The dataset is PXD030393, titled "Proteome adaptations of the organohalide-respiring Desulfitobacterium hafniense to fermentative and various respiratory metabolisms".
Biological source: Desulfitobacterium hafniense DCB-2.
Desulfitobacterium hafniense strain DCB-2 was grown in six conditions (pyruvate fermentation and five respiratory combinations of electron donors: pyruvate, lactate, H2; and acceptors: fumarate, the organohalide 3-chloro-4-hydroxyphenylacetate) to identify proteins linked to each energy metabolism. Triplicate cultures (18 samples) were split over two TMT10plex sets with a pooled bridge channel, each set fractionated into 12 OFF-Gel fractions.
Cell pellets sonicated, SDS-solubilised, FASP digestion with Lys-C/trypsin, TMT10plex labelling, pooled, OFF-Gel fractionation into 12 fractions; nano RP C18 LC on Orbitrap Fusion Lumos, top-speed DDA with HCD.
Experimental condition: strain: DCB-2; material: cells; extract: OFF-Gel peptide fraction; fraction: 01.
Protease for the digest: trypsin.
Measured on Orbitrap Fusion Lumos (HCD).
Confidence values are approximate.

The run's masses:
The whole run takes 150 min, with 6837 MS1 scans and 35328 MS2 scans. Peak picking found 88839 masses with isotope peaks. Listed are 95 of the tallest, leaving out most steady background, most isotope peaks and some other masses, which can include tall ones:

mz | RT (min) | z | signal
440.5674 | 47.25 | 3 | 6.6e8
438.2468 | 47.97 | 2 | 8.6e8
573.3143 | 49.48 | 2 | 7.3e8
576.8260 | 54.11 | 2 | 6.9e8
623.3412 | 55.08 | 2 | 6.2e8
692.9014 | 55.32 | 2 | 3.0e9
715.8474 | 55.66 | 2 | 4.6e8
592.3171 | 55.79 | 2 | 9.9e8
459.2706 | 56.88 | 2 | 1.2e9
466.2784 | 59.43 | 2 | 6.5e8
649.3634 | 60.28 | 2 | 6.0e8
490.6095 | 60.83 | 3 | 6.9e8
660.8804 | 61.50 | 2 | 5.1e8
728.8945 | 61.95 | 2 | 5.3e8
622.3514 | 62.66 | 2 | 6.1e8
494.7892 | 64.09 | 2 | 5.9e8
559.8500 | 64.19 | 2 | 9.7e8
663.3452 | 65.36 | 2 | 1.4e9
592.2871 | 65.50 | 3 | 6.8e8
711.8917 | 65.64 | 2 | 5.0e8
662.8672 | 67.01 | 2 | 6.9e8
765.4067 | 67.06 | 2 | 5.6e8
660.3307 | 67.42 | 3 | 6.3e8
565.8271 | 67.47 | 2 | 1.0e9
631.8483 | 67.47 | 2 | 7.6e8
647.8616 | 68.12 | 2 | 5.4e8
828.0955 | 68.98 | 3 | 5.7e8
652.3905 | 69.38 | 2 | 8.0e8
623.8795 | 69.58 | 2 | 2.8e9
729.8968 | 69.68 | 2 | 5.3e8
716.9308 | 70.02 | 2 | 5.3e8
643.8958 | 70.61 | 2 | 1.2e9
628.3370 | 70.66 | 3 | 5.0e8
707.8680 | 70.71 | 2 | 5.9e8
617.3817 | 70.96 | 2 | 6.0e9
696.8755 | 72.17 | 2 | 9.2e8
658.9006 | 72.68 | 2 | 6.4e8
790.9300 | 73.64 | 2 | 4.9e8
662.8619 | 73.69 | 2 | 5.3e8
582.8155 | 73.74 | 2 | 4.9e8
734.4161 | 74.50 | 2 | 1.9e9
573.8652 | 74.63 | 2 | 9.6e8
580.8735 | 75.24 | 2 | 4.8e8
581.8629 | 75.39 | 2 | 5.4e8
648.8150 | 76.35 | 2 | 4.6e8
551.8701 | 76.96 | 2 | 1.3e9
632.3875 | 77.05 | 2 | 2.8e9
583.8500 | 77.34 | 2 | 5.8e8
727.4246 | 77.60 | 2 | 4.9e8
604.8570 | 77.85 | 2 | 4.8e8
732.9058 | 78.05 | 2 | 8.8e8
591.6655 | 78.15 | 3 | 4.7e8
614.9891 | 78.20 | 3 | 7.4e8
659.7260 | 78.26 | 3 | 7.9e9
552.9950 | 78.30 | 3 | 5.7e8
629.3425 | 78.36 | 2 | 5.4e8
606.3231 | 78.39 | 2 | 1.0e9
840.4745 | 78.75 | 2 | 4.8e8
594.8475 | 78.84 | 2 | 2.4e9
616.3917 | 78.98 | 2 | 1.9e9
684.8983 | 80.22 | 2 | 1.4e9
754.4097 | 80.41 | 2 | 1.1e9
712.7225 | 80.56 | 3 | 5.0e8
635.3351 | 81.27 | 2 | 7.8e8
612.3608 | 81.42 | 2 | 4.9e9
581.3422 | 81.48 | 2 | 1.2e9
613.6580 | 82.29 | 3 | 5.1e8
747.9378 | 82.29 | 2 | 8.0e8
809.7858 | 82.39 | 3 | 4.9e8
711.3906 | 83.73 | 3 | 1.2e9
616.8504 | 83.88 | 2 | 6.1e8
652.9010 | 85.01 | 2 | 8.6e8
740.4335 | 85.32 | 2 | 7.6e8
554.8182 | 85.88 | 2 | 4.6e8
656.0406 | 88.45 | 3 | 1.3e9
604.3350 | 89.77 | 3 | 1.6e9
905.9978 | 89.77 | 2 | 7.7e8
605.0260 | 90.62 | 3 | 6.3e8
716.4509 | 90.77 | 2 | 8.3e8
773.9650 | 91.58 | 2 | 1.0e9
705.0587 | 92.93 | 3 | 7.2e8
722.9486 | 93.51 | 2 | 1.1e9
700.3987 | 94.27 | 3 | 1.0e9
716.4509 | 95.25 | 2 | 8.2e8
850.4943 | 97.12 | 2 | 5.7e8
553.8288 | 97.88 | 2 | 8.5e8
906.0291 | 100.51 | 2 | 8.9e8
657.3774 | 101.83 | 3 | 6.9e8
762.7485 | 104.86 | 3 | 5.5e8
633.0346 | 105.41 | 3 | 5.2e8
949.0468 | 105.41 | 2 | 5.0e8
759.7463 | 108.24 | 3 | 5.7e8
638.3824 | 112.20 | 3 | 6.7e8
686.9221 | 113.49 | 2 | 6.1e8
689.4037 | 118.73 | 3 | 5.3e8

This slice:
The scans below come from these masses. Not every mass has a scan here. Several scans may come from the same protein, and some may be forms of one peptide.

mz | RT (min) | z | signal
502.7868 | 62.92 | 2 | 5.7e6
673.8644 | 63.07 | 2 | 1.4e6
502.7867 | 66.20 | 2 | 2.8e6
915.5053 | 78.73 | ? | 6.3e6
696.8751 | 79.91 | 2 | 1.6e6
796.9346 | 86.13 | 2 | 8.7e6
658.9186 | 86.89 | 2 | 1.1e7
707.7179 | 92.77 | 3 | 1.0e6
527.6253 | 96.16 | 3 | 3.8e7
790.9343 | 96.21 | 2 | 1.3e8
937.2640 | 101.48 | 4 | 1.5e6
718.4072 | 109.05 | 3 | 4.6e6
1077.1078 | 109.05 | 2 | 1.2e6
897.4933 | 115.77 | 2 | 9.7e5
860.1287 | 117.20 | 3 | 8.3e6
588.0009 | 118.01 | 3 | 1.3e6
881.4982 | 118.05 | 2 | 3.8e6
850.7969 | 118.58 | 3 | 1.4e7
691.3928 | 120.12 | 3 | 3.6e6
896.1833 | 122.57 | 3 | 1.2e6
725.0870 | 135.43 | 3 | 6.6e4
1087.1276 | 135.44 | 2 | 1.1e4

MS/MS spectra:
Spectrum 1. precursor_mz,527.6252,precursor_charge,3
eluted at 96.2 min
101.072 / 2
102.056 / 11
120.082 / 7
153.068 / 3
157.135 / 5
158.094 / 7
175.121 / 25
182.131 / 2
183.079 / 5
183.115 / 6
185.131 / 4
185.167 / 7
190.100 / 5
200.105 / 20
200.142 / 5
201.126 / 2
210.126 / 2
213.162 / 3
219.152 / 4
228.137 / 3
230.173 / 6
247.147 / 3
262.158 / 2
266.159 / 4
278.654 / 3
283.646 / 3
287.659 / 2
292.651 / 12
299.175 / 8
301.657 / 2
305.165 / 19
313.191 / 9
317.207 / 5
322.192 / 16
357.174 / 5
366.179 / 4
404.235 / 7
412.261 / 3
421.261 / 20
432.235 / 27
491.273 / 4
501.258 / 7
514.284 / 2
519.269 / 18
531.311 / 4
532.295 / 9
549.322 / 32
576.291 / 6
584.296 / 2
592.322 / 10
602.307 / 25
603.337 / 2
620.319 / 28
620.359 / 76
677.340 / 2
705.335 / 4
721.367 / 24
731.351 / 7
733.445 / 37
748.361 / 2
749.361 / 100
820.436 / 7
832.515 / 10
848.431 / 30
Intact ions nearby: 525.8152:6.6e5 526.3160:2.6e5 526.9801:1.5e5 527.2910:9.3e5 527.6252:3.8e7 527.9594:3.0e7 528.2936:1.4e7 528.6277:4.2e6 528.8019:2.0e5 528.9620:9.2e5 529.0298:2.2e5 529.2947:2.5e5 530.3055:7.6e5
Annotated peaks: 175.121 -> y1 +R; 322.192 -> y2 +F; 421.261 -> y3 +V; 549.322 -> y4 +Q; 620.359 -> y5 +A; 733.445 -> y6 +I; 832.515 -> y7 +V; 317.207 -> b1 +[TMT6plex]-S; 432.235 -> b2 +D; 519.269 -> b3 +S; 620.319 -> b4 +T; 749.361 -> b5 +E; 848.431 -> b6 +V; 158.094 -> y1-NH3; 305.165 -> y2-NH3; 531.311 -> y4-H2O; 532.295 -> y4-NH3; 603.337 -> y5-NH3; 501.258 -> b3-H2O; 602.307 -> b4-H2O; 731.351 -> b5-H2O; 491.273 -> a3; 592.322 -> a4; 721.367 -> a5; 820.436 -> a6; 157.135 -> IA-CO internal; 185.131 -> IA internal; 185.167 -> VI-CO internal; 200.105 -> AQ internal; 200.142 -> QV-CO internal; 213.162 -> VI internal; 219.152 -> VF-CO internal; 228.137 -> QV internal; 247.147 -> VF internal; 299.175 -> AQV internal; 313.191 -> IAQ internal; 412.261 -> VIAQ internal; 101.072 -> immonium Q; 102.056 -> immonium E; 120.082 -> immonium F; 230.173 -> whole tag
ID: [TMT6plex]-SDSTEVIAQVFR
Assignment confidence: very strong
From: Beta-lactamase domain protein (Dhaf_1187, B8G130)

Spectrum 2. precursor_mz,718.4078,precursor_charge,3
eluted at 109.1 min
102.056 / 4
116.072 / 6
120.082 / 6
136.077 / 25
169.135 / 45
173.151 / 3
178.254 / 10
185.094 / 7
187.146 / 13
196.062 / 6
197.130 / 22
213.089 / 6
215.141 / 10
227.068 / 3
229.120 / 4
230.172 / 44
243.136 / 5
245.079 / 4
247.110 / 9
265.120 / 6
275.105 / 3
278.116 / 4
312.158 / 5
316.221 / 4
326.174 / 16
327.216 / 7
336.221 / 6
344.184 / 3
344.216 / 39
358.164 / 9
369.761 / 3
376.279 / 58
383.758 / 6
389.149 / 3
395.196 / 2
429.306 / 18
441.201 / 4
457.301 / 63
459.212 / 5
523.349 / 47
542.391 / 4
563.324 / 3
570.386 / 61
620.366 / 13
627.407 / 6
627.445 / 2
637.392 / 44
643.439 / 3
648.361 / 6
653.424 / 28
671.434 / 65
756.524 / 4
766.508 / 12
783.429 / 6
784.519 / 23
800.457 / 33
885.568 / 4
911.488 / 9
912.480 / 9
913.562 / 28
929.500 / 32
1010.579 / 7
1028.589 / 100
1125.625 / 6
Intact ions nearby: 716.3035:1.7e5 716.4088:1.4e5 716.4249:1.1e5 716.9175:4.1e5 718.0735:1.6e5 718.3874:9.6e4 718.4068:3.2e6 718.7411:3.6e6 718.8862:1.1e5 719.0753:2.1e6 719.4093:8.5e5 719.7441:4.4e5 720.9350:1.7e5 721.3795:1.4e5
Annotated peaks: 376.279 -> y1 +K[TMT6plex]; 523.349 -> y2 +F; 637.392 -> y3 +N; 800.457 -> y4 +Y; 929.500 -> y5 +E; 344.216 -> b1 +[TMT6plex]-N; 457.301 -> b2 +I; 570.386 -> b3 +I; 671.434 -> b4 +T; 784.519 -> b5 +L; 913.562 -> b6 +E; 1028.589 -> b7 +D; 620.366 -> y3-NH3; 783.429 -> y4-NH3; 911.488 -> y5-H2O; 912.480 -> y5-NH3; 653.424 -> b4-H2O; 766.508 -> b5-H2O; 1010.579 -> b7-H2O; 316.221 -> a1; 429.306 -> a2; 542.391 -> a3; 643.439 -> a4; 756.524 -> a5; 885.568 -> a6; 169.135 -> PV-CO internal; 185.094 -> DP-CO internal; 187.146 -> IT-CO internal; 197.130 -> PV internal; 213.089 -> DP internal; 215.141 -> IT internal; 227.068 -> ED-H2O internal; 229.120 -> VE internal; 243.136 -> LE internal; 245.079 -> ED internal; 278.116 -> YN internal; 312.158 -> DPV internal; 326.174 -> PVE internal; 344.184 -> TLE internal; 358.164 -> LED internal; 441.201 -> EDPV internal; 459.212 -> TLED internal; 102.056 -> immonium E; 120.082 -> immonium F; 136.077 -> immonium Y; 230.172 -> whole tag
ID: [TMT6plex]-NIITLEDPVEYNFK[TMT6plex]
Assignment confidence: very strong
From: Type II secretion system protein E (Dhaf_3555, B8FQB2)

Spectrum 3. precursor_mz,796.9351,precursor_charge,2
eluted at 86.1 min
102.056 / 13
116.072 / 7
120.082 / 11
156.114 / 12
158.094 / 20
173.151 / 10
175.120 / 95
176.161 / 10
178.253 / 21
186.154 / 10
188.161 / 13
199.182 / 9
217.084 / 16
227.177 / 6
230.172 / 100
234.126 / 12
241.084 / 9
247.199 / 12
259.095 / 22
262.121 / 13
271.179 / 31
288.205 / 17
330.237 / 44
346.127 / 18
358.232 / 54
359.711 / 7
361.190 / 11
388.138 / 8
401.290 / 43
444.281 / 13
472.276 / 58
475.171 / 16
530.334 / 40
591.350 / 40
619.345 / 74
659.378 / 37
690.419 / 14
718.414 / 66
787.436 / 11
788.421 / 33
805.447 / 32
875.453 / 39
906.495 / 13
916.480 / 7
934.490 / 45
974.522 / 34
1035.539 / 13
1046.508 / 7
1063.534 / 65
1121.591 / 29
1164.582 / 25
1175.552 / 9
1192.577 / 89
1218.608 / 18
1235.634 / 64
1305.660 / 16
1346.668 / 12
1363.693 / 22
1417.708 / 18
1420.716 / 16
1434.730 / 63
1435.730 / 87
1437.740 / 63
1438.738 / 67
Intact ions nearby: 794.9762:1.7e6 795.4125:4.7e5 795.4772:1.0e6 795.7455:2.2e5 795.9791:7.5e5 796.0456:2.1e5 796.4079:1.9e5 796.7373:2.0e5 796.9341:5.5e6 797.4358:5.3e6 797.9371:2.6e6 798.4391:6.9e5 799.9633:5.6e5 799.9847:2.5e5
Annotated peaks: 175.120 -> y1 +R; 288.205 -> y2 +L; 401.290 -> y3 +I; 530.334 -> y4 +E; 659.378 -> y5 +E; 788.421 -> y6 +E; 875.453 -> y7 +S; 974.522 -> y8 +V; 1121.591 -> y9 +F; 1235.634 -> y10 +N; 358.232 -> b1 +[TMT6plex]-Q; 472.276 -> b2 +N; 619.345 -> b3 +F; 718.414 -> b4 +V; 805.447 -> b5 +S; 934.490 -> b6 +E; 1063.534 -> b7 +E; 1192.577 -> b8 +E; 1305.660 -> b9 +I; 158.094 -> y1-NH3; 271.179 -> y2-NH3; 1218.608 -> y10-NH3; 787.436 -> b5-H2O; 916.480 -> b6-H2O; 1046.508 -> b7-NH3; 1175.552 -> b8-NH3; 330.237 -> a1; 444.281 -> a2; 591.350 -> a3; 690.419 -> a4; 906.495 -> a6; 1035.539 -> a7; 1164.582 -> a8; 199.182 -> IL-CO internal; 217.084 -> SE internal; 227.177 -> IL internal; 234.126 -> NF-CO internal; 241.084 -> EE-H2O internal; 259.095 -> EE internal; 262.121 -> NF internal; 346.127 -> SEE internal; 361.190 -> NFV internal; 388.138 -> EEE internal; 475.171 -> SEEE internal; 102.056 -> immonium E; 120.082 -> immonium F; 230.172 -> whole tag
ID: [TMT6plex]-QNFVSEEEILR
Assignment confidence: very strong
From: Type II secretion system protein E (Dhaf_3555, B8FQB2)

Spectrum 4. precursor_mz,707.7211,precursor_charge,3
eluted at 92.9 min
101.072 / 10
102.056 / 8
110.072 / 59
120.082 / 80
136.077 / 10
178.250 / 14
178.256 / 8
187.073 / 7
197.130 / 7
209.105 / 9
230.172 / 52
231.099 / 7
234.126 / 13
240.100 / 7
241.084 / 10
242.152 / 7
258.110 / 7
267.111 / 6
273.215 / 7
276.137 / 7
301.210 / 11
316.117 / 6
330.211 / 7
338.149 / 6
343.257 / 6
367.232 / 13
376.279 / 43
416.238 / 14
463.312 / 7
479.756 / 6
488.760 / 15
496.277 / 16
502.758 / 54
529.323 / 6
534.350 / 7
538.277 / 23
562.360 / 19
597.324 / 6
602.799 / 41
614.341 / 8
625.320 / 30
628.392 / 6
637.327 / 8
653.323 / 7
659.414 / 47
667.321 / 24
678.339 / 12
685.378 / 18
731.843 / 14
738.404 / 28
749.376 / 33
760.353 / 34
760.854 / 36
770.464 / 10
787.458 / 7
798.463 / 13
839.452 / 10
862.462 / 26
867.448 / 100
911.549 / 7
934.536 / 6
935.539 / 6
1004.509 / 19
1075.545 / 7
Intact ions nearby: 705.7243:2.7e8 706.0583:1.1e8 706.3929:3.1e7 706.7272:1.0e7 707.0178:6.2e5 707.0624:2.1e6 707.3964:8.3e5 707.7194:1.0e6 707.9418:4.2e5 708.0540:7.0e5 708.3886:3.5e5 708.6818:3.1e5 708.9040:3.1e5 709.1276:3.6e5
Annotated peaks: 376.279 -> y1 +K[TMT6plex]; 562.360 -> y2 +W; 659.414 -> y3 +P; 330.211 -> y3++; 301.210 -> b1 +[TMT6plex]-A; 678.339 -> b4 +M[Oxidation]TE; 749.376 -> b5 +A; 862.462 -> b6 +L; 614.341 -> b4-CH4SO; 685.378 -> b5-CH4SO; 798.463 -> b6-CH4SO; 911.549 -> b7-CH4SO; 273.215 -> a1; 101.072 -> immonium Q; 102.056 -> immonium E; 230.172 -> whole tag
ID: [TMT6plex]-AM[Oxidation]TEALITEQEPWK[TMT6plex]
Assignment confidence: strong
From: Ketose-bisphosphate aldolase (Dhaf_2625, B8FVE2)

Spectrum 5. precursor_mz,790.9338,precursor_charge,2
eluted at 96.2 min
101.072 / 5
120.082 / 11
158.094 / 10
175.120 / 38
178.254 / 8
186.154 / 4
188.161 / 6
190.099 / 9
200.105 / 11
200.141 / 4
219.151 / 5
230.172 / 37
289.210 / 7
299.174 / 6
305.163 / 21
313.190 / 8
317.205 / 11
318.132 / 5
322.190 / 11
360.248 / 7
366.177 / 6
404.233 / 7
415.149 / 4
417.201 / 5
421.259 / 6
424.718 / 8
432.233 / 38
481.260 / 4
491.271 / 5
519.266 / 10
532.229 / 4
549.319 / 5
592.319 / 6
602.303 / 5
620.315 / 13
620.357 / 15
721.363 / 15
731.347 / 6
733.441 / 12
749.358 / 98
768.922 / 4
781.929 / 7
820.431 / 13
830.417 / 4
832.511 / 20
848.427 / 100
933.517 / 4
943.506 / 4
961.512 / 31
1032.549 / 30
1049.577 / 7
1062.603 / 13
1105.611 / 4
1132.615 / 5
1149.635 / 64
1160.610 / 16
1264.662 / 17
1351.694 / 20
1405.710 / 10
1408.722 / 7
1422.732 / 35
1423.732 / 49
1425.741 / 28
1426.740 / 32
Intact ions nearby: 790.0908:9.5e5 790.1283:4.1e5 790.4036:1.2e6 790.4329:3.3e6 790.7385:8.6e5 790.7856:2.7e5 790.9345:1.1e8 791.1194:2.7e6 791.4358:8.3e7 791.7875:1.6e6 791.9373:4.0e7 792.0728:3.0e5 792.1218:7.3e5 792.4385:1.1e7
The same neutral mass as scan 1, at another charge and at about the same time. The peaks in common include scan 1's b6, y1, y2, y3, y4, y5, y6 and y7.
Annotated peaks: 175.120 -> y1 +R; 322.190 -> y2 +F; 421.259 -> y3 +V; 549.319 -> y4 +Q; 620.357 -> y5 +A; 733.441 -> y6 +I; 832.511 -> y7 +V; 1062.603 -> y9 +TE; 1149.635 -> y10 +S; 1264.662 -> y11 +D; 317.205 -> b1 +[TMT6plex]-S; 432.233 -> b2 +D; 519.266 -> b3 +S; 620.315 -> b4 +T; 749.358 -> b5 +E; 848.427 -> b6 +V; 961.512 -> b7 +I; 1032.549 -> b8 +A; 1160.610 -> b9 +Q; 158.094 -> y1-NH3; 305.163 -> y2-NH3; 1132.615 -> y10-NH3; 602.303 -> b4-H2O; 731.347 -> b5-H2O; 830.417 -> b6-H2O; 943.506 -> b7-H2O; 289.210 -> a1; 491.271 -> a3; 592.319 -> a4; 721.363 -> a5; 820.431 -> a6; 933.517 -> a7; 781.929 -> parent-H2O++; 200.105 -> AQ internal; 299.174 -> AQV internal; 313.190 -> IAQ internal; 318.132 -> STE internal; 417.201 -> STEV internal; 101.072 -> immonium Q; 120.082 -> immonium F; 230.172 -> whole tag
ID: [TMT6plex]-SDSTEVIAQVFR
Assignment confidence: very strong
From: Beta-lactamase domain protein (Dhaf_1187, B8G130)

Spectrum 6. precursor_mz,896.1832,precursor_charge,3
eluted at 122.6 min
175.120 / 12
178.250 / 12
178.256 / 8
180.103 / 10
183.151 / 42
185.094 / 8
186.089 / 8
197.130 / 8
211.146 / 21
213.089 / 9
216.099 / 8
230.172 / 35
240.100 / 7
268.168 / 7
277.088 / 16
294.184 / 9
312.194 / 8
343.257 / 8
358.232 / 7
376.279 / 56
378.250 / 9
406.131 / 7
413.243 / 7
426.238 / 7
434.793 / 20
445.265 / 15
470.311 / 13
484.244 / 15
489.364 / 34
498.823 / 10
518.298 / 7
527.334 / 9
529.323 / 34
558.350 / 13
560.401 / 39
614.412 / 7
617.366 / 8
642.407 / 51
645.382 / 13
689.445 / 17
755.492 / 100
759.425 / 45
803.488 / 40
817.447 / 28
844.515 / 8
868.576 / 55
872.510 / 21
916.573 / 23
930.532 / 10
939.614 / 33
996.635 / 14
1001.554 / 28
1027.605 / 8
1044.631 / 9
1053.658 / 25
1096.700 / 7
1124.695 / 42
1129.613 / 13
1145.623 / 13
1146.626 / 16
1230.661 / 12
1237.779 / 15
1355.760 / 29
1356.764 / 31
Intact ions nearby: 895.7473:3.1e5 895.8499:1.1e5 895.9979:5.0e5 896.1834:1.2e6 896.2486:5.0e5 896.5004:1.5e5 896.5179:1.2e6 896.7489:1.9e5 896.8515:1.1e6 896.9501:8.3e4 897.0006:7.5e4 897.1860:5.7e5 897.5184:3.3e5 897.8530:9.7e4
Annotated peaks: 376.279 -> y1 +K[TMT6plex]; 489.364 -> y2 +L; 560.401 -> y3 +A; 689.445 -> y4 +E; 803.488 -> y5 +N; 916.573 -> y6 +L; 1044.631 -> y7 +Q; 817.447 -> y12++; 343.257 -> b1 +[TMT6plex]-L; 529.323 -> b3 +GE; 642.407 -> b4 +I; 755.492 -> b5 +L; 868.576 -> b6 +I; 939.614 -> b7 +A; 996.635 -> b8 +G; 1053.658 -> b9 +G; 1124.695 -> b10 +A; 1237.779 -> b11 +L; 1027.605 -> y7-NH3; 614.412 -> a4; 1096.700 -> a10; 186.089 -> AGG internal; 277.088 -> M[Oxidation]E internal; 406.131 -> M[Oxidation]EE internal; 413.243 -> GEIL internal; 230.172 -> whole tag
ID: [TMT6plex]-LGEILIAGGALM[Oxidation]EEQLNEALK[TMT6plex]
Assignment confidence: very strong
From: Type II secretion system protein E (Dhaf_3555, B8FQB2)

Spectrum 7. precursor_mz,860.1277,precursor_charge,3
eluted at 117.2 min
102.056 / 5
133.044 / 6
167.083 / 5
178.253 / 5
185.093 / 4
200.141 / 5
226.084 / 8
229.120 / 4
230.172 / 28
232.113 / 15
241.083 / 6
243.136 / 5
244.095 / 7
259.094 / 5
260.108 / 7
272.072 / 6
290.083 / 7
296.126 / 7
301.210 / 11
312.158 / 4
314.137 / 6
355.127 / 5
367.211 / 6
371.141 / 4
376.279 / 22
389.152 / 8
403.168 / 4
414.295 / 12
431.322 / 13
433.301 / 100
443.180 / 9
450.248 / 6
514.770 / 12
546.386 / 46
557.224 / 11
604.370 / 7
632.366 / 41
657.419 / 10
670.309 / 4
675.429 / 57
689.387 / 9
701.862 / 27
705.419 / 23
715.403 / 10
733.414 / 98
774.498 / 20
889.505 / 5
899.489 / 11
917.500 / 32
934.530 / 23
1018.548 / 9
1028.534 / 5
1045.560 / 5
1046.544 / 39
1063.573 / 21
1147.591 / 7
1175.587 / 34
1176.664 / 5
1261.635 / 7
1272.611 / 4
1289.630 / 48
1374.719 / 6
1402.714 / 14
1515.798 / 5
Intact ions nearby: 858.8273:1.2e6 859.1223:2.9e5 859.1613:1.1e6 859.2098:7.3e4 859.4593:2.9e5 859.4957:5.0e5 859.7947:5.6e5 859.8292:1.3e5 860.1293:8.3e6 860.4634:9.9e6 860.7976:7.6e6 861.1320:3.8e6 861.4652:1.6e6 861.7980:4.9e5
Annotated peaks: 376.279 -> y1 +K[TMT6plex]; 433.301 -> y2 +G; 546.386 -> y3 +L; 675.429 -> y4 +E; 774.498 -> y5 +V; 934.530 -> y6 +C[Carbamidomethyl]; 1063.573 -> y7 +E; 1176.664 -> y8 +L; 301.210 -> b1 +[TMT6plex]-A; 414.295 -> b2 +L; 632.366 -> b3 +W[Dioxidation]; 733.414 -> b4 +T; 917.500 -> b6 +PS; 1046.544 -> b7 +E; 1175.587 -> b8 +E; 1289.630 -> b9 +N; 1402.714 -> b10 +L; 1515.798 -> b11 +L; 657.419 -> y4-H2O; 1045.560 -> y7-H2O; 715.403 -> b4-H2O; 899.489 -> b6-H2O; 1028.534 -> b7-H2O; 1272.611 -> b9-NH3; 604.370 -> a3; 705.419 -> a4; 889.505 -> a6; 1018.548 -> a7; 1147.591 -> a8; 1261.635 -> a9; 1374.719 -> a10; 167.083 -> PS-H2O internal; 185.093 -> PS internal; 226.084 -> EN-H2O internal; 229.120 -> VE internal; 232.113 -> C[Carbamidomethyl]V-CO internal; 241.083 -> EE-H2O internal; 243.136 -> LE internal; 244.095 -> EN internal; 259.094 -> EE internal; 260.108 -> C[Carbamidomethyl]V internal; 272.072 -> EC[Carbamidomethyl]-H2O internal; 290.083 -> EC[Carbamidomethyl] internal; 296.126 -> PSE-H2O internal; 314.137 -> PSE internal; 371.141 -> EC[Carbamidomethyl]V-H2O internal; 389.152 -> EC[Carbamidomethyl]V internal; 403.168 -> LEC[Carbamidomethyl] internal; 443.180 -> PSEE internal; 557.224 -> PSEEN internal; 670.309 -> PSEENL internal; 102.056 -> immonium E; 133.044 -> immonium C(cam); 230.172 -> whole tag
ID: [TMT6plex]-ALW[Dioxidation]TPSEENLLEC[Carbamidomethyl]VELGK[TMT6plex]
Assignment confidence: strong
From: Beta-lactamase domain protein (Dhaf_1187, B8G130)

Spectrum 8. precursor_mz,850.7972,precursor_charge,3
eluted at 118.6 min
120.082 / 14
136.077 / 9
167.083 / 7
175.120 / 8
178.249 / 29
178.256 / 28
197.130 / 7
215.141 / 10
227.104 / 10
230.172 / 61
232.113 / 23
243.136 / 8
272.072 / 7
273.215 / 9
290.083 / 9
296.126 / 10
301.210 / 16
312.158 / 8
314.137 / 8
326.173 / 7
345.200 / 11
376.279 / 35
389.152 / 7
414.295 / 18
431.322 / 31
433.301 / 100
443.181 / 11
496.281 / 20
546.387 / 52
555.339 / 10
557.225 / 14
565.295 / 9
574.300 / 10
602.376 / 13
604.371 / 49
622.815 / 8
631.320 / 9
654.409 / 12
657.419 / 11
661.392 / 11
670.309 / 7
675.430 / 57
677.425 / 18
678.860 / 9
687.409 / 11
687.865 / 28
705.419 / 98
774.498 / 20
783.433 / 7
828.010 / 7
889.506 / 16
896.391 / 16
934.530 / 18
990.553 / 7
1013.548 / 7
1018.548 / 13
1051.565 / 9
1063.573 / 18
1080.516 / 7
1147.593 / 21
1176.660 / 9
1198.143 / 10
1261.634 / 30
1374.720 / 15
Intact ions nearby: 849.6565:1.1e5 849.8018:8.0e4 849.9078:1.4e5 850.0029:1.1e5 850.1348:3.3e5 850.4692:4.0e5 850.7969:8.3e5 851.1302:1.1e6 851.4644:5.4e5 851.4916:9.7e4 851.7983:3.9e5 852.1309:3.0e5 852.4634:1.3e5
Against scan 7, the neutral mass is about 27.99 Da lighter. Recurring here: scan 7's y1, y2, y3, y4, y5, y6, y7 and y8. Shifted by that mass: scan 7's b3 to 604.371, b4 to 705.419, b6 to 889.506, b7 to 1018.548, b8 to 1147.593.
Annotated peaks: 376.279 -> y1 +K[TMT6plex]; 433.301 -> y2 +G; 546.387 -> y3 +L; 675.430 -> y4 +E; 774.498 -> y5 +V; 934.530 -> y6 +C[Carbamidomethyl]; 1063.573 -> y7 +E; 1176.660 -> y8 +L; 301.210 -> b1 +[TMT6plex]-A; 414.295 -> b2 +L; 604.371 -> b3 +W[Trp->Kynurenin]; 705.419 -> b4 +T; 889.506 -> b6 +PS; 1018.548 -> b7 +E; 1147.593 -> b8 +E; 1261.634 -> b9 +N; 1374.720 -> b10 +L; 657.419 -> y4-H2O; 687.409 -> b4-H2O; 273.215 -> a1; 677.425 -> a4; 990.553 -> a7; 215.141 -> LE-CO internal; 243.136 -> LE internal; 272.072 -> EC[Carbamidomethyl]-H2O internal; 290.083 -> EC[Carbamidomethyl] internal; 296.126 -> PSE-H2O internal; 314.137 -> PSE internal; 389.152 -> EC[Carbamidomethyl]V internal; 443.181 -> PSEE internal; 557.225 -> PSEEN internal; 670.309 -> PSEENL internal; 230.172 -> whole tag
ID: [TMT6plex]-ALW[Trp->Kynurenin]TPSEENLLEC[Carbamidomethyl]VELGK[TMT6plex]
Assignment confidence: strong
From: Beta-lactamase domain protein (Dhaf_1187, B8G130)

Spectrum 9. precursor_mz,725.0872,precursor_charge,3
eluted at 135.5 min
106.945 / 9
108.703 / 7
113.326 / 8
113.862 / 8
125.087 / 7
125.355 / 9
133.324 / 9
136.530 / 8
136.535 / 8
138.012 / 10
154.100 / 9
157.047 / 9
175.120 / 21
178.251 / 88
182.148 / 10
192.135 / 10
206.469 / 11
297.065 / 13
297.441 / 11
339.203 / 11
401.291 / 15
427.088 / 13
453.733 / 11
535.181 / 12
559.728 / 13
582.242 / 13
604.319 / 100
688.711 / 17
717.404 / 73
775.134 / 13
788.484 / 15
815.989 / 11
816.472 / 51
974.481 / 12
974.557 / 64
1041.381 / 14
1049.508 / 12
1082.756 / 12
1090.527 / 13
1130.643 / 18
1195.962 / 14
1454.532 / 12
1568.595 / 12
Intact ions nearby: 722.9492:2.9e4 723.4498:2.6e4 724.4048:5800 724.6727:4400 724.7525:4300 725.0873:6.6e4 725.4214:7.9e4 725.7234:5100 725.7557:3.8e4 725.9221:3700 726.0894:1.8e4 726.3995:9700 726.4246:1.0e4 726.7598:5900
Annotated peaks: 175.120 -> y1 +R; 401.291 -> y3 +LL; 974.557 -> y8; 1130.643 -> y10 +GV; 604.319 -> b4; 717.404 -> b5 +L; 816.472 -> b6 +V
ID: [TMT6plex]-SATDLVLNGVTTIEELLR
Assignment confidence: strong
From: Type II secretion system protein E (Dhaf_3555, B8FQB2)

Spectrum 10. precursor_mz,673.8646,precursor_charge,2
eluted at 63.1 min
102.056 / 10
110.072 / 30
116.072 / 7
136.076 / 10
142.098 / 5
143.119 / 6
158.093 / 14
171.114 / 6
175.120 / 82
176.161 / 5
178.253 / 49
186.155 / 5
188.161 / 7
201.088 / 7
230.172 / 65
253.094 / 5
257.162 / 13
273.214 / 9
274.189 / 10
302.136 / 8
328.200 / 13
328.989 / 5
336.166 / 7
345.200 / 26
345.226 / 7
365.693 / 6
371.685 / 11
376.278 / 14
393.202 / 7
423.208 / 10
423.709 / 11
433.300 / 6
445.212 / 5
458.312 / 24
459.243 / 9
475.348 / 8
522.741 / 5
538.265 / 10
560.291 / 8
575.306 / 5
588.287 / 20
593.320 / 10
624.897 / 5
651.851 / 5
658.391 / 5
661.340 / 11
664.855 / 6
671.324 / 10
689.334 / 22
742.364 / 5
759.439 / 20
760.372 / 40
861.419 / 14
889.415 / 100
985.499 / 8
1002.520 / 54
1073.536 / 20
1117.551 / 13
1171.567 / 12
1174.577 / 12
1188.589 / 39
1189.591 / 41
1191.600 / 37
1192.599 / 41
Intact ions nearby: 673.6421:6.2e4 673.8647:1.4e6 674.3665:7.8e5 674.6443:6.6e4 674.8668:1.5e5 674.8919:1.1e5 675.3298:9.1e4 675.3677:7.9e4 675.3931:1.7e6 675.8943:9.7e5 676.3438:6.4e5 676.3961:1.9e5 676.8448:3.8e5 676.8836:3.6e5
Annotated peaks: 175.120 -> y1 +R; 274.189 -> y2 +V; 345.226 -> y3 +A; 458.312 -> y4 +I; 658.391 -> y6 +AE; 759.439 -> y7 +T; 1002.520 -> y9 +NE; 345.200 -> b1 +[TMT6plex]-D; 459.243 -> b2 +N; 588.287 -> b3 +E; 689.334 -> b4 +T; 760.372 -> b5 +A; 889.415 -> b6 +E; 1073.536 -> b8 +IA; 158.093 -> y1-NH3; 257.162 -> y2-NH3; 328.200 -> y3-NH3; 985.499 -> y9-NH3; 671.324 -> b4-H2O; 742.364 -> b5-H2O; 560.291 -> a3; 661.340 -> a4; 861.419 -> a6; 664.855 -> parent-H2O++; 143.119 -> AV-CO internal; 171.114 -> AV internal; 201.088 -> AE internal; 302.136 -> ETA internal; 102.056 -> immonium E; 230.172 -> whole tag
ID: [TMT6plex]-DNETAEIAVR
Assignment confidence: very strong
From: Type II secretion system protein E (Dhaf_3555, B8FQB2)

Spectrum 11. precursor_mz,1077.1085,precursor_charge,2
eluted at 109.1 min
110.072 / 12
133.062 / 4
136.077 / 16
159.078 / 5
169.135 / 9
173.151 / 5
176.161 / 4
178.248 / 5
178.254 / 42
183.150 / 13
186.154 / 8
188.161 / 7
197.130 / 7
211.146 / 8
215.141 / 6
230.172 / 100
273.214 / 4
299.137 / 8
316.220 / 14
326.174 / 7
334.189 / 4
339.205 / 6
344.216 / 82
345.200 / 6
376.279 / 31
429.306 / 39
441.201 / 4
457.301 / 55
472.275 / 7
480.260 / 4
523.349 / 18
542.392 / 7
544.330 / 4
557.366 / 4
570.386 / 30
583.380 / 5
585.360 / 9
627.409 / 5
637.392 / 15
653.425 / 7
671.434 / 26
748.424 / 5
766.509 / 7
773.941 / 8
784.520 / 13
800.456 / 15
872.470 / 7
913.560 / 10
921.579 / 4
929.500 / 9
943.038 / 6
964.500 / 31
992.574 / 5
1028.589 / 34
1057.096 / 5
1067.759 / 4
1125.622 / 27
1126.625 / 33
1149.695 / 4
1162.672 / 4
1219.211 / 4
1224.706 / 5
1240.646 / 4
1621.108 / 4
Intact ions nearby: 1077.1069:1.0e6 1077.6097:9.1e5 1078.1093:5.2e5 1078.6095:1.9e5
The same neutral mass as scan 2, in a different charge state and at about the same time. The peaks in common include scan 2's b5, b6, b7, y1, y2, y3, y4 and y5.
Annotated peaks: 376.279 -> y1 +K[TMT6plex]; 523.349 -> y2 +F; 637.392 -> y3 +N; 800.456 -> y4 +Y; 929.500 -> y5 +E; 1240.646 -> y8 +DPV; 344.216 -> b1 +[TMT6plex]-N; 457.301 -> b2 +I; 570.386 -> b3 +I; 671.434 -> b4 +T; 784.520 -> b5 +L; 913.560 -> b6 +E; 1028.589 -> b7 +D; 1224.706 -> b9 +PV; 653.425 -> b4-H2O; 766.509 -> b5-H2O; 316.220 -> a1; 429.306 -> a2; 542.392 -> a3; 169.135 -> PV-CO internal; 197.130 -> PV internal; 215.141 -> IT internal; 326.174 -> PVE internal; 441.201 -> EDPV internal; 136.077 -> immonium Y; 230.172 -> whole tag
ID: [TMT6plex]-NIITLEDPVEYNFK[TMT6plex]
Assignment confidence: very strong
From: Type II secretion system protein E (Dhaf_3555, B8FQB2)

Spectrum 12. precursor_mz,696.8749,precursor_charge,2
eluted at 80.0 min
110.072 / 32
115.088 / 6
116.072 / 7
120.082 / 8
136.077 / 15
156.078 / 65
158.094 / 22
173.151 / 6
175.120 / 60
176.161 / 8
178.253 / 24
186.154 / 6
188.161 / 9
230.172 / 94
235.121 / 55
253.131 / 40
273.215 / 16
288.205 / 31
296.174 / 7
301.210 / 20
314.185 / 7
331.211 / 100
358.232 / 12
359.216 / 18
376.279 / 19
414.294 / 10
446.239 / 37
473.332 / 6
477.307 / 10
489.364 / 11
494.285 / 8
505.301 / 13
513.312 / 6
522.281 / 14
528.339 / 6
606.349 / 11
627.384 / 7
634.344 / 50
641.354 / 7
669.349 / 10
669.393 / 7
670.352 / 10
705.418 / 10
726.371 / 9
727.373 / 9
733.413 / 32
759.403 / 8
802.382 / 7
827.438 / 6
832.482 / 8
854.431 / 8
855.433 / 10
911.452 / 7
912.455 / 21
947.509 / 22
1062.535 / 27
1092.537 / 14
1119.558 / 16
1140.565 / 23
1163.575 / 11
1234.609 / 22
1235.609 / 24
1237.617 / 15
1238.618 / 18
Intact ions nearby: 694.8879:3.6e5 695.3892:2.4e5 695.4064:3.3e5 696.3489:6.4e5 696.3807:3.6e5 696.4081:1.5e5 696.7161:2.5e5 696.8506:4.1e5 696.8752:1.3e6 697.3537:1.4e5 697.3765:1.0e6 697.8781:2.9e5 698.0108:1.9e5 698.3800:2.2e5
Annotated peaks: 175.120 -> y1 +R; 331.211 -> y3 +GV; 446.239 -> y4 +D; 759.403 -> y7 +VVD; 1092.537 -> y10 +GFE; 301.210 -> b1 +[TMT6plex]-A; 358.232 -> b2 +G; 505.301 -> b3 +F; 634.344 -> b4 +E; 733.413 -> b5 +V; 832.482 -> b6 +V; 947.509 -> b7 +D; 1062.535 -> b8 +D; 1119.558 -> b9 +G; 158.094 -> y1-NH3; 314.185 -> y3-NH3; 273.215 -> a1; 477.307 -> a3; 606.349 -> a4; 705.418 -> a5; 120.082 -> immonium F; 230.172 -> whole tag
ID: [TMT6plex]-AGFEVVDDGVR
Assignment confidence: very strong
From: Beta-lactamase domain protein (Dhaf_1187, B8G130)

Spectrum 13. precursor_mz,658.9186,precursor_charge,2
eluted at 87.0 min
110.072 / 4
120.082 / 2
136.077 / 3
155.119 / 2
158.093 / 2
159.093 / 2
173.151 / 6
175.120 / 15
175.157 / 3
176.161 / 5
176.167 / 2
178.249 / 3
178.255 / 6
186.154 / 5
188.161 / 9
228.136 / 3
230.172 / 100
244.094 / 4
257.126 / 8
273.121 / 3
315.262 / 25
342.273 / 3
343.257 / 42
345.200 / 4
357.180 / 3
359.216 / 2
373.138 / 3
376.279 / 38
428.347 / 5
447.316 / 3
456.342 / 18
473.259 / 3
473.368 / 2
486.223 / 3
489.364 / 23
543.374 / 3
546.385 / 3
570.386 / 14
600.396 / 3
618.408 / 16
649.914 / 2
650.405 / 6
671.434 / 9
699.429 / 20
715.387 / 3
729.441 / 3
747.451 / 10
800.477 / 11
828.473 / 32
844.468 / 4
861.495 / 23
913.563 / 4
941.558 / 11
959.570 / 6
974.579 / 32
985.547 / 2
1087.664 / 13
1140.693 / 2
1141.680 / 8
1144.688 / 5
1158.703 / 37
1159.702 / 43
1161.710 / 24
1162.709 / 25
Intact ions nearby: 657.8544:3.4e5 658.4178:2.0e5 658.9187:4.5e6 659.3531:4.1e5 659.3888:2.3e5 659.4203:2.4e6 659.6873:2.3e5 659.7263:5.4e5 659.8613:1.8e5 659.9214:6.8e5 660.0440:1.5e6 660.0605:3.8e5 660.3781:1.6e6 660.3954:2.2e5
Annotated peaks: 376.279 -> y1 +K[TMT6plex]; 489.364 -> y2 +L; 618.408 -> y3 +E; 747.451 -> y4 +E; 861.495 -> y5 +N; 974.579 -> y6 +L; 343.257 -> b1 +[TMT6plex]-L; 456.342 -> b2 +L; 570.386 -> b3 +N; 699.429 -> b4 +E; 828.473 -> b5 +E; 941.558 -> b6 +L; 600.396 -> y3-H2O; 729.441 -> y4-H2O; 844.468 -> y5-NH3; 315.262 -> a1; 428.347 -> a2; 671.434 -> a4; 800.477 -> a5; 913.563 -> a6; 649.914 -> parent-H2O++; 650.405 -> parent-NH3++; 228.136 -> LN internal; 244.094 -> NE internal; 357.180 -> LNE internal; 373.138 -> NEE internal; 486.223 -> LNEE internal; 230.172 -> whole tag
ID: [TMT6plex]-LLNEELK[TMT6plex]
Assignment confidence: very strong
From: Beta-lactamase domain protein (Dhaf_1187, B8G130)

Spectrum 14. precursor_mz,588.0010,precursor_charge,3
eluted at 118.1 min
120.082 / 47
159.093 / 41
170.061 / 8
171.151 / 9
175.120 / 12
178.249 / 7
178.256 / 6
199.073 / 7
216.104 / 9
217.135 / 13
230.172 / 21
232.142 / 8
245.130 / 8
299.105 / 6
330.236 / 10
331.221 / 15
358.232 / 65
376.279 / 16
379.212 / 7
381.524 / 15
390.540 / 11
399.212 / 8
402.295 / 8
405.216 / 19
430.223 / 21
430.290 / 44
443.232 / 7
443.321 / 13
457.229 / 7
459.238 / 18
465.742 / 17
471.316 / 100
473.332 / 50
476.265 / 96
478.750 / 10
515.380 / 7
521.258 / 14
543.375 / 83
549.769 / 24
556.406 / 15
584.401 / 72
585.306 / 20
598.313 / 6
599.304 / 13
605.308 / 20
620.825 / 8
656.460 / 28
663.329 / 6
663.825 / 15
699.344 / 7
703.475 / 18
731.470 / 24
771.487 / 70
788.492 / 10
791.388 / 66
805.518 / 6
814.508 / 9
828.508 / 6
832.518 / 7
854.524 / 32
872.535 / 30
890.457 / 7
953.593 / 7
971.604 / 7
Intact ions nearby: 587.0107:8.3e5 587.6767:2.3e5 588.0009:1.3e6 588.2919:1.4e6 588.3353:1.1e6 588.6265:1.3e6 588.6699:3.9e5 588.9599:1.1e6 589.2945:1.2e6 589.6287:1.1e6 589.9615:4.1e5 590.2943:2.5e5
Annotated peaks: 175.120 -> y1 +R; 232.142 -> y2 +G; 379.212 -> y3 +F; 476.265 -> y4 +P; 605.308 -> y5 +E; 791.388 -> y6 +W; 890.457 -> y7 +V; 331.221 -> b1 +[TMT6plex]-T; 430.290 -> b2 +V; 543.375 -> b3 +L; 656.460 -> b4 +I; 771.487 -> b5 +D; 872.535 -> b6 +T; 971.604 -> b7 +V; 459.238 -> y4-NH3; 854.524 -> b6-H2O; 953.593 -> b7-H2O; 402.295 -> a2; 515.380 -> a3; 217.135 -> PF-CO internal; 245.130 -> PF internal; 120.082 -> immonium F; 159.093 -> immonium W; 230.172 -> whole tag
ID: [TMT6plex]-TVLIDTVWEPFGR
Assignment confidence: very strong
From: Beta-lactamase domain protein (Dhaf_1187, B8G130)

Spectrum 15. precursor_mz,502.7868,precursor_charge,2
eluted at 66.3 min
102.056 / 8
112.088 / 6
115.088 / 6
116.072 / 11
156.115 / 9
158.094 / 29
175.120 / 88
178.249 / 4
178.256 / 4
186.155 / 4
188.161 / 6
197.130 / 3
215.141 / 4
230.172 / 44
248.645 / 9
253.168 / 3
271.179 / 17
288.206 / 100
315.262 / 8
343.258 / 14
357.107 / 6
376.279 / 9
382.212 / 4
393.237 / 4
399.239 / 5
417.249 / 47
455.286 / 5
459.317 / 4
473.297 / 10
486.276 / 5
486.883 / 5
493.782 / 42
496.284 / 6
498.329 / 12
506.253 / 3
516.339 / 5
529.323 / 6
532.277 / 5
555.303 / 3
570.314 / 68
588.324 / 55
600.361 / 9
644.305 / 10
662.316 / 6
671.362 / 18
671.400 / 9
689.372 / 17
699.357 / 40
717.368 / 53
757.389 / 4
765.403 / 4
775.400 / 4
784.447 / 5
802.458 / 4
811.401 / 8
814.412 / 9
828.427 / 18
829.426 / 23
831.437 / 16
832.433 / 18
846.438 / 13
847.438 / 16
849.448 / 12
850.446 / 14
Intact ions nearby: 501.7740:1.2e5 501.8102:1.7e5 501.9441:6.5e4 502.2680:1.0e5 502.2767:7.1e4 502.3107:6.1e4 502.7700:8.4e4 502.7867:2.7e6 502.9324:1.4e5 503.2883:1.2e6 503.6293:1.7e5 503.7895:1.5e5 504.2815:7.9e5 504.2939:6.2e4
Annotated peaks: 175.120 -> y1 +R; 288.206 -> y2 +L; 417.249 -> y3 +E; 532.277 -> y4 +D; 473.297 -> b3 +[TMT6plex]-ATA; 588.324 -> b4 +D; 717.368 -> b5 +E; 158.094 -> y1-NH3; 271.179 -> y2-NH3; 399.239 -> y3-H2O; 455.286 -> b3-H2O; 570.314 -> b4-H2O; 699.357 -> b5-H2O; 689.372 -> a5; 493.782 -> parent-H2O++; 102.056 -> immonium E; 112.088 -> immonium R-NH3; 230.172 -> whole tag
ID: [TMT6plex]-ATADELR
Assignment confidence: very weak
Other contenders: [TMT6plex]-ATADEIR (very weak)
From: Type II secretion system protein E (Dhaf_3555, B8FQB2), if the peptide is right

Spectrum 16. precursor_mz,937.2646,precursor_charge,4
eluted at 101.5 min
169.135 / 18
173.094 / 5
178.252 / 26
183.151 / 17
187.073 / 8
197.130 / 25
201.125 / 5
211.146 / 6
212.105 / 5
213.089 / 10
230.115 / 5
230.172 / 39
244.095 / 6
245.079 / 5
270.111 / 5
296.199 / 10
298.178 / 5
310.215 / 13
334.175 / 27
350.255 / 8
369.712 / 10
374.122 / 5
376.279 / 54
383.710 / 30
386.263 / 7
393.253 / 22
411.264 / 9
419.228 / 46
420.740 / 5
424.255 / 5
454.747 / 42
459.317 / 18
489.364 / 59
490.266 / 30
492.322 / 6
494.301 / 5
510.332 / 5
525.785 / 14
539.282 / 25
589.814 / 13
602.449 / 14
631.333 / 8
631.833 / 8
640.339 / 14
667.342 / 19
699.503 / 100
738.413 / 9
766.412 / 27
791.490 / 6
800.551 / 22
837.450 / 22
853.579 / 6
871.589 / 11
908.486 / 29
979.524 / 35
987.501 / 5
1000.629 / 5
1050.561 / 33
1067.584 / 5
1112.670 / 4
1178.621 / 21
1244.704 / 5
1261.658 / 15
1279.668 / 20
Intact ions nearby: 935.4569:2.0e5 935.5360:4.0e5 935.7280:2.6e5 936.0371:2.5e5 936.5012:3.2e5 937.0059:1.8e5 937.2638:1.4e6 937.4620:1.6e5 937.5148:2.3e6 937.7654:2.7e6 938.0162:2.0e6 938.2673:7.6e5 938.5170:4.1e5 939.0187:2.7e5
Annotated peaks: 376.279 -> y1 +K[TMT6plex]; 489.364 -> y2 +I; 602.449 -> y3 +I; 699.503 -> y4 +P; 350.255 -> y4++; 800.551 -> y5 +T; 871.589 -> y6 +A; 1000.629 -> y7 +E; 1244.704 -> y9 +DE; 424.255 -> b2 +[TMT6plex]-GH; 539.282 -> b3 +D; 667.342 -> b4 +Q; 334.175 -> b4++; 766.412 -> b5 +V; 383.710 -> b5++; 837.450 -> b6 +A; 419.228 -> b6++; 908.486 -> b7 +A; 454.747 -> b7++; 979.524 -> b8 +A; 490.266 -> b8++; 1050.561 -> b9 +A; 525.785 -> b9++; 1178.621 -> b10 +Q; 589.814 -> b10++; 1279.668 -> b11 +T; 640.339 -> b11++; 853.579 -> y6-H2O; 1261.658 -> b11-H2O; 631.333 -> b11-H2O++; 738.413 -> a5; 169.135 -> PV-CO internal; 173.094 -> TA internal; 183.151 -> PI-CO internal; 187.073 -> GE internal; 197.130 -> PV internal; 201.125 -> TV internal; 211.146 -> PI internal; 212.105 -> QT-H2O internal; 230.115 -> QT internal; 244.095 -> DQ internal; 245.079 -> DE internal; 298.178 -> TPV internal; 310.215 -> PVL internal; 374.122 -> DEE internal; 411.264 -> TPVL internal; 510.332 -> PVLTV internal; 230.172 -> whole tag; 631.833 -> b11-H2O++ iso1
ID: [TMT6plex]-GHDQVAAAAQTPVLTVVQAGGETADEEATPIIK[TMT6plex]
Assignment confidence: very strong
From: Type II secretion system protein E (Dhaf_3555, B8FQB2)

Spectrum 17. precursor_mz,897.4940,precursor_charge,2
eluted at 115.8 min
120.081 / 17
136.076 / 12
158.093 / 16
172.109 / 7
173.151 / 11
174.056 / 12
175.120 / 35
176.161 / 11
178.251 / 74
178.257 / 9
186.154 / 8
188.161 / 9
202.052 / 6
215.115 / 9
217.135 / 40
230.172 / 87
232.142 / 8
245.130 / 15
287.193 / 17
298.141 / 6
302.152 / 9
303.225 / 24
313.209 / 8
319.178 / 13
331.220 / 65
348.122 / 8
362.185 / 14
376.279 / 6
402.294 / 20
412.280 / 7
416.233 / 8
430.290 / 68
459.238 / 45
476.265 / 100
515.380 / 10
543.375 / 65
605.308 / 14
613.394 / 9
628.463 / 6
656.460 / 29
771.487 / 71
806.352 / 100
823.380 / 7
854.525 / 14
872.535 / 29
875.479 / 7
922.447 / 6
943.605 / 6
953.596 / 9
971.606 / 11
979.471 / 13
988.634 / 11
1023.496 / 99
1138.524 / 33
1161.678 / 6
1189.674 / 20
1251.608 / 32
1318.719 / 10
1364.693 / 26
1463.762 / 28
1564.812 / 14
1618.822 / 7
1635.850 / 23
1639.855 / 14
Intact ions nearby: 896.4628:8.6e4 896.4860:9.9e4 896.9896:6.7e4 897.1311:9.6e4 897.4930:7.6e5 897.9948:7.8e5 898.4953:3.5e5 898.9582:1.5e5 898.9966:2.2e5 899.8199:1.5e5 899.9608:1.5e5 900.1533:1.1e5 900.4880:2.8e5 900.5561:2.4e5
Compared with scan 14, the neutral mass is about 31.99 Da heavier. Shared peaks include scan 14's b4, b5, b6, b7, y1, y2, y4 and y5. Moved by the same mass: scan 14's y6 to 823.380, y7 to 922.447.
Annotated peaks: 175.120 -> y1 +R; 232.142 -> y2 +G; 476.265 -> y4 +PF; 605.308 -> y5 +E; 823.380 -> y6 +W[Dioxidation]; 922.447 -> y7 +V; 1023.496 -> y8 +T; 1138.524 -> y9 +D; 1251.608 -> y10 +I; 1364.693 -> y11 +L; 1463.762 -> y12 +V; 331.220 -> b1 +[TMT6plex]-T; 430.290 -> b2 +V; 543.375 -> b3 +L; 656.460 -> b4 +I; 771.487 -> b5 +D; 872.535 -> b6 +T; 971.606 -> b7 +V; 1189.674 -> b8 +W[Dioxidation]; 1318.719 -> b9 +E; 158.093 -> y1-NH3; 215.115 -> y2-NH3; 362.185 -> y3-NH3; 459.238 -> y4-NH3; 806.352 -> y6-NH3; 412.280 -> b2-H2O; 854.525 -> b6-H2O; 953.596 -> b7-H2O; 303.225 -> a1; 402.294 -> a2; 515.380 -> a3; 628.463 -> a4; 943.605 -> a7; 1161.678 -> a8; 217.135 -> PF-CO internal; 245.130 -> PF internal; 302.152 -> PFG internal; 348.122 -> W[Dioxidation]E internal; 120.081 -> immonium F; 230.172 -> whole tag
ID: [TMT6plex]-TVLIDTVW[Dioxidation]EPFGR
Assignment confidence: strong
From: Beta-lactamase domain protein (Dhaf_1187, B8G130)

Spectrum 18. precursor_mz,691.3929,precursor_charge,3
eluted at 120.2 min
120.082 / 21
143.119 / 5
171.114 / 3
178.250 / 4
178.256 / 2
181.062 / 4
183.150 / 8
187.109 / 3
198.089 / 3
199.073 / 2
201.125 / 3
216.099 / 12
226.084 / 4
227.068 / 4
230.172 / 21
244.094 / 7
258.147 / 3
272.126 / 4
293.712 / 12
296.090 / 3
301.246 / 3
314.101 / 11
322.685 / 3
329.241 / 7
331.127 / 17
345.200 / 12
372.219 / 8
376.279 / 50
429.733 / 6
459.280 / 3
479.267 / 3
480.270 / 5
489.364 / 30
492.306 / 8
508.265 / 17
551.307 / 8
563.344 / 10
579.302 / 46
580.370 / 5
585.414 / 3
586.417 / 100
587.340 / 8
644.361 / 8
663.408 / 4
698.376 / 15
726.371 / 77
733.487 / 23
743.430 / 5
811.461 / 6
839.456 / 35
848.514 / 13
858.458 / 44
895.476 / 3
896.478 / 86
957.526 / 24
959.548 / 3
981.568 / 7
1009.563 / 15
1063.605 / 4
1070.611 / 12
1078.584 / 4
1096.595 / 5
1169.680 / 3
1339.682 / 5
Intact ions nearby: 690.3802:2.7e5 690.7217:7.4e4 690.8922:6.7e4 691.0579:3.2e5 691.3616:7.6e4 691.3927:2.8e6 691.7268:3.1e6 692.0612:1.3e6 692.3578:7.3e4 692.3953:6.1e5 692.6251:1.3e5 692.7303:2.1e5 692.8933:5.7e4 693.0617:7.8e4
Annotated peaks: 376.279 -> y1 +K[TMT6plex]; 489.364 -> y2 +L; 586.417 -> y3 +P; 293.712 -> y3++; 733.487 -> y4 +F; 848.514 -> y5 +D; 1063.605 -> y7 +SQ; 345.200 -> b1 +[TMT6plex]-D; 508.265 -> b2 +Y; 579.302 -> b3 +A; 726.371 -> b4 +F; 839.456 -> b5 +L; 896.478 -> b6 +G; 1009.563 -> b7 +L; 1096.595 -> b8 +S; 1339.682 -> b10 +QD; 959.548 -> y6-NH3; 1078.584 -> b8-H2O; 480.270 -> a2; 551.307 -> a3; 698.376 -> a4; 811.461 -> a5; 981.568 -> a7; 143.119 -> LG-CO internal; 171.114 -> LG internal; 198.089 -> SQ-H2O internal; 201.125 -> LS internal; 216.099 -> SQ internal; 244.094 -> QD internal; 258.147 -> GLS internal; 331.127 -> SQD internal; 120.082 -> immonium F; 230.172 -> whole tag
ID: [TMT6plex]-DYAFLGLSQDFPLK[TMT6plex]
Assignment confidence: very strong
From: Type II secretion system protein E (Dhaf_3555, B8FQB2)

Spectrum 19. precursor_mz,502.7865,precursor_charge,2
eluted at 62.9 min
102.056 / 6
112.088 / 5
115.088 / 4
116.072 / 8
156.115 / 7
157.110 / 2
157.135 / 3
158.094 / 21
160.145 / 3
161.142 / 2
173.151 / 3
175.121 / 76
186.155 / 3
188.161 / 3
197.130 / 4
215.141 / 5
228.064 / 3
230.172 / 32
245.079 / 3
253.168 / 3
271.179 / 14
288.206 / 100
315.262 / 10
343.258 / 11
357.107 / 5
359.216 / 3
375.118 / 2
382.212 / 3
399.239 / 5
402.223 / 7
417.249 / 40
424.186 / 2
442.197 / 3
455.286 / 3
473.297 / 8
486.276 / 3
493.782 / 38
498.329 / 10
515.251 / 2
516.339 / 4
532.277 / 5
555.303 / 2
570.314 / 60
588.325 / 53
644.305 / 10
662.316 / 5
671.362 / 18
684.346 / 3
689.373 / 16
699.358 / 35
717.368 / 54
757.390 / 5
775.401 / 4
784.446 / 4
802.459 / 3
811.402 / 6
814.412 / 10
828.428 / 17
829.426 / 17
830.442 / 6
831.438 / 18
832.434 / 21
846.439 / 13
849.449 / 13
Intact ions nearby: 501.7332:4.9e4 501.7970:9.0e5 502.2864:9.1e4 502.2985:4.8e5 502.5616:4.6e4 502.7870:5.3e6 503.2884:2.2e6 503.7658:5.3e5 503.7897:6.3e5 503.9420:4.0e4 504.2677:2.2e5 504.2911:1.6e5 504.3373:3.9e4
Annotated peaks: 175.121 -> y1 +R; 288.206 -> y2 +L; 417.249 -> y3 +E; 532.277 -> y4 +D; 473.297 -> b3 +[TMT6plex]-ATA; 588.325 -> b4 +D; 717.368 -> b5 +E; 157.110 -> y1-H2O; 158.094 -> y1-NH3; 271.179 -> y2-NH3; 399.239 -> y3-H2O; 515.251 -> y4-NH3; 455.286 -> b3-H2O; 570.314 -> b4-H2O; 699.358 -> b5-H2O; 689.373 -> a5; 493.782 -> parent-H2O++; 245.079 -> DE internal; 102.056 -> immonium E; 112.088 -> immonium R-NH3; 230.172 -> whole tag
ID: [TMT6plex]-ATADELR
Assignment confidence: very weak
Other contenders: [TMT6plex]-ATADEIR (very weak)
From: Type II secretion system protein E (Dhaf_3555, B8FQB2), if the peptide is right

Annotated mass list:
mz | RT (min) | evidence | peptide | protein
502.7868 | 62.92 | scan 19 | [TMT6plex]-ATADELR (only a guess) | Type II secretion system protein E (B8FQB2), if the peptide is right
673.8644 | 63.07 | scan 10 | [TMT6plex]-DNETAEIAVR | Type II secretion system protein E (B8FQB2)
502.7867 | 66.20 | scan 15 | [TMT6plex]-ATADELR (only a guess) | Type II secretion system protein E (B8FQB2), if the peptide is right
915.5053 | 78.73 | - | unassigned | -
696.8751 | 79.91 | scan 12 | [TMT6plex]-AGFEVVDDGVR | Beta-lactamase domain protein (B8G130)
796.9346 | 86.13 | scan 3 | [TMT6plex]-QNFVSEEEILR | Type II secretion system protein E (B8FQB2)
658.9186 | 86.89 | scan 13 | [TMT6plex]-LLNEELK[TMT6plex] | Beta-lactamase domain protein (B8G130)
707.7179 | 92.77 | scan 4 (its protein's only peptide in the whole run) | [TMT6plex]-AM[Oxidation]TEALITEQEPWK[TMT6plex] | Ketose-bisphosphate aldolase (B8FVE2) (rests on one peptide)
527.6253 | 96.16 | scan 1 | [TMT6plex]-SDSTEVIAQVFR | Beta-lactamase domain protein (B8G130)
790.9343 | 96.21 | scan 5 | [TMT6plex]-SDSTEVIAQVFR | Beta-lactamase domain protein (B8G130)
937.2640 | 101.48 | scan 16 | [TMT6plex]-GHDQVAAAAQTPVLTVVQAGGETADEEATPIIK[TMT6plex] | Type II secretion system protein E (B8FQB2)
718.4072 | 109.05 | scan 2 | [TMT6plex]-NIITLEDPVEYNFK[TMT6plex] | Type II secretion system protein E (B8FQB2)
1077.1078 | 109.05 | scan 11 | [TMT6plex]-NIITLEDPVEYNFK[TMT6plex] | Type II secretion system protein E (B8FQB2)
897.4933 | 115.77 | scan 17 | [TMT6plex]-TVLIDTVW[Dioxidation]EPFGR | Beta-lactamase domain protein (B8G130)
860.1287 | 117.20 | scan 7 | [TMT6plex]-ALW[Dioxidation]TPSEENLLEC[Carbamidomethyl]VELGK[TMT6plex] | Beta-lactamase domain protein (B8G130)
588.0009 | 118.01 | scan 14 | [TMT6plex]-TVLIDTVWEPFGR | Beta-lactamase domain protein (B8G130)
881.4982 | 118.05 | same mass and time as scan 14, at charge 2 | [TMT6plex]-TVLIDTVWEPFGR | Beta-lactamase domain protein (B8G130)
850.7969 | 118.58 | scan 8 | [TMT6plex]-ALW[Trp->Kynurenin]TPSEENLLEC[Carbamidomethyl]VELGK[TMT6plex] | Beta-lactamase domain protein (B8G130)
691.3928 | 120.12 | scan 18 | [TMT6plex]-DYAFLGLSQDFPLK[TMT6plex] | Type II secretion system protein E (B8FQB2)
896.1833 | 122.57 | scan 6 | [TMT6plex]-LGEILIAGGALM[Oxidation]EEQLNEALK[TMT6plex] | Type II secretion system protein E (B8FQB2)
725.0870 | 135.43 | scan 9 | [TMT6plex]-SATDLVLNGVTTIEELLR | Type II secretion system protein E (B8FQB2)
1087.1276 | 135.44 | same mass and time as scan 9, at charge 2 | [TMT6plex]-SATDLVLNGVTTIEELLR | Type II secretion system protein E (B8FQB2)

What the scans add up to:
- Scans 1, 5, 7, 8, 12, 13, 14 and 17: 5 peptides of Beta-lactamase domain protein (Dhaf_1187, B8G130). These scans cover residues 45-57, 291-302, 353-359 and 361-389 of its 396 residues.
- Scans 2, 3, 6, 9, 10, 11, 16 and 18: 7 peptides of Type II secretion system protein E (Dhaf_3555, B8FQB2). These scans cover residues 10-30, 46-56, 161-193, 355-368, 405-414, 478-491 and 550-567 of its 573 residues. Scans 15 and 19 may belong here too.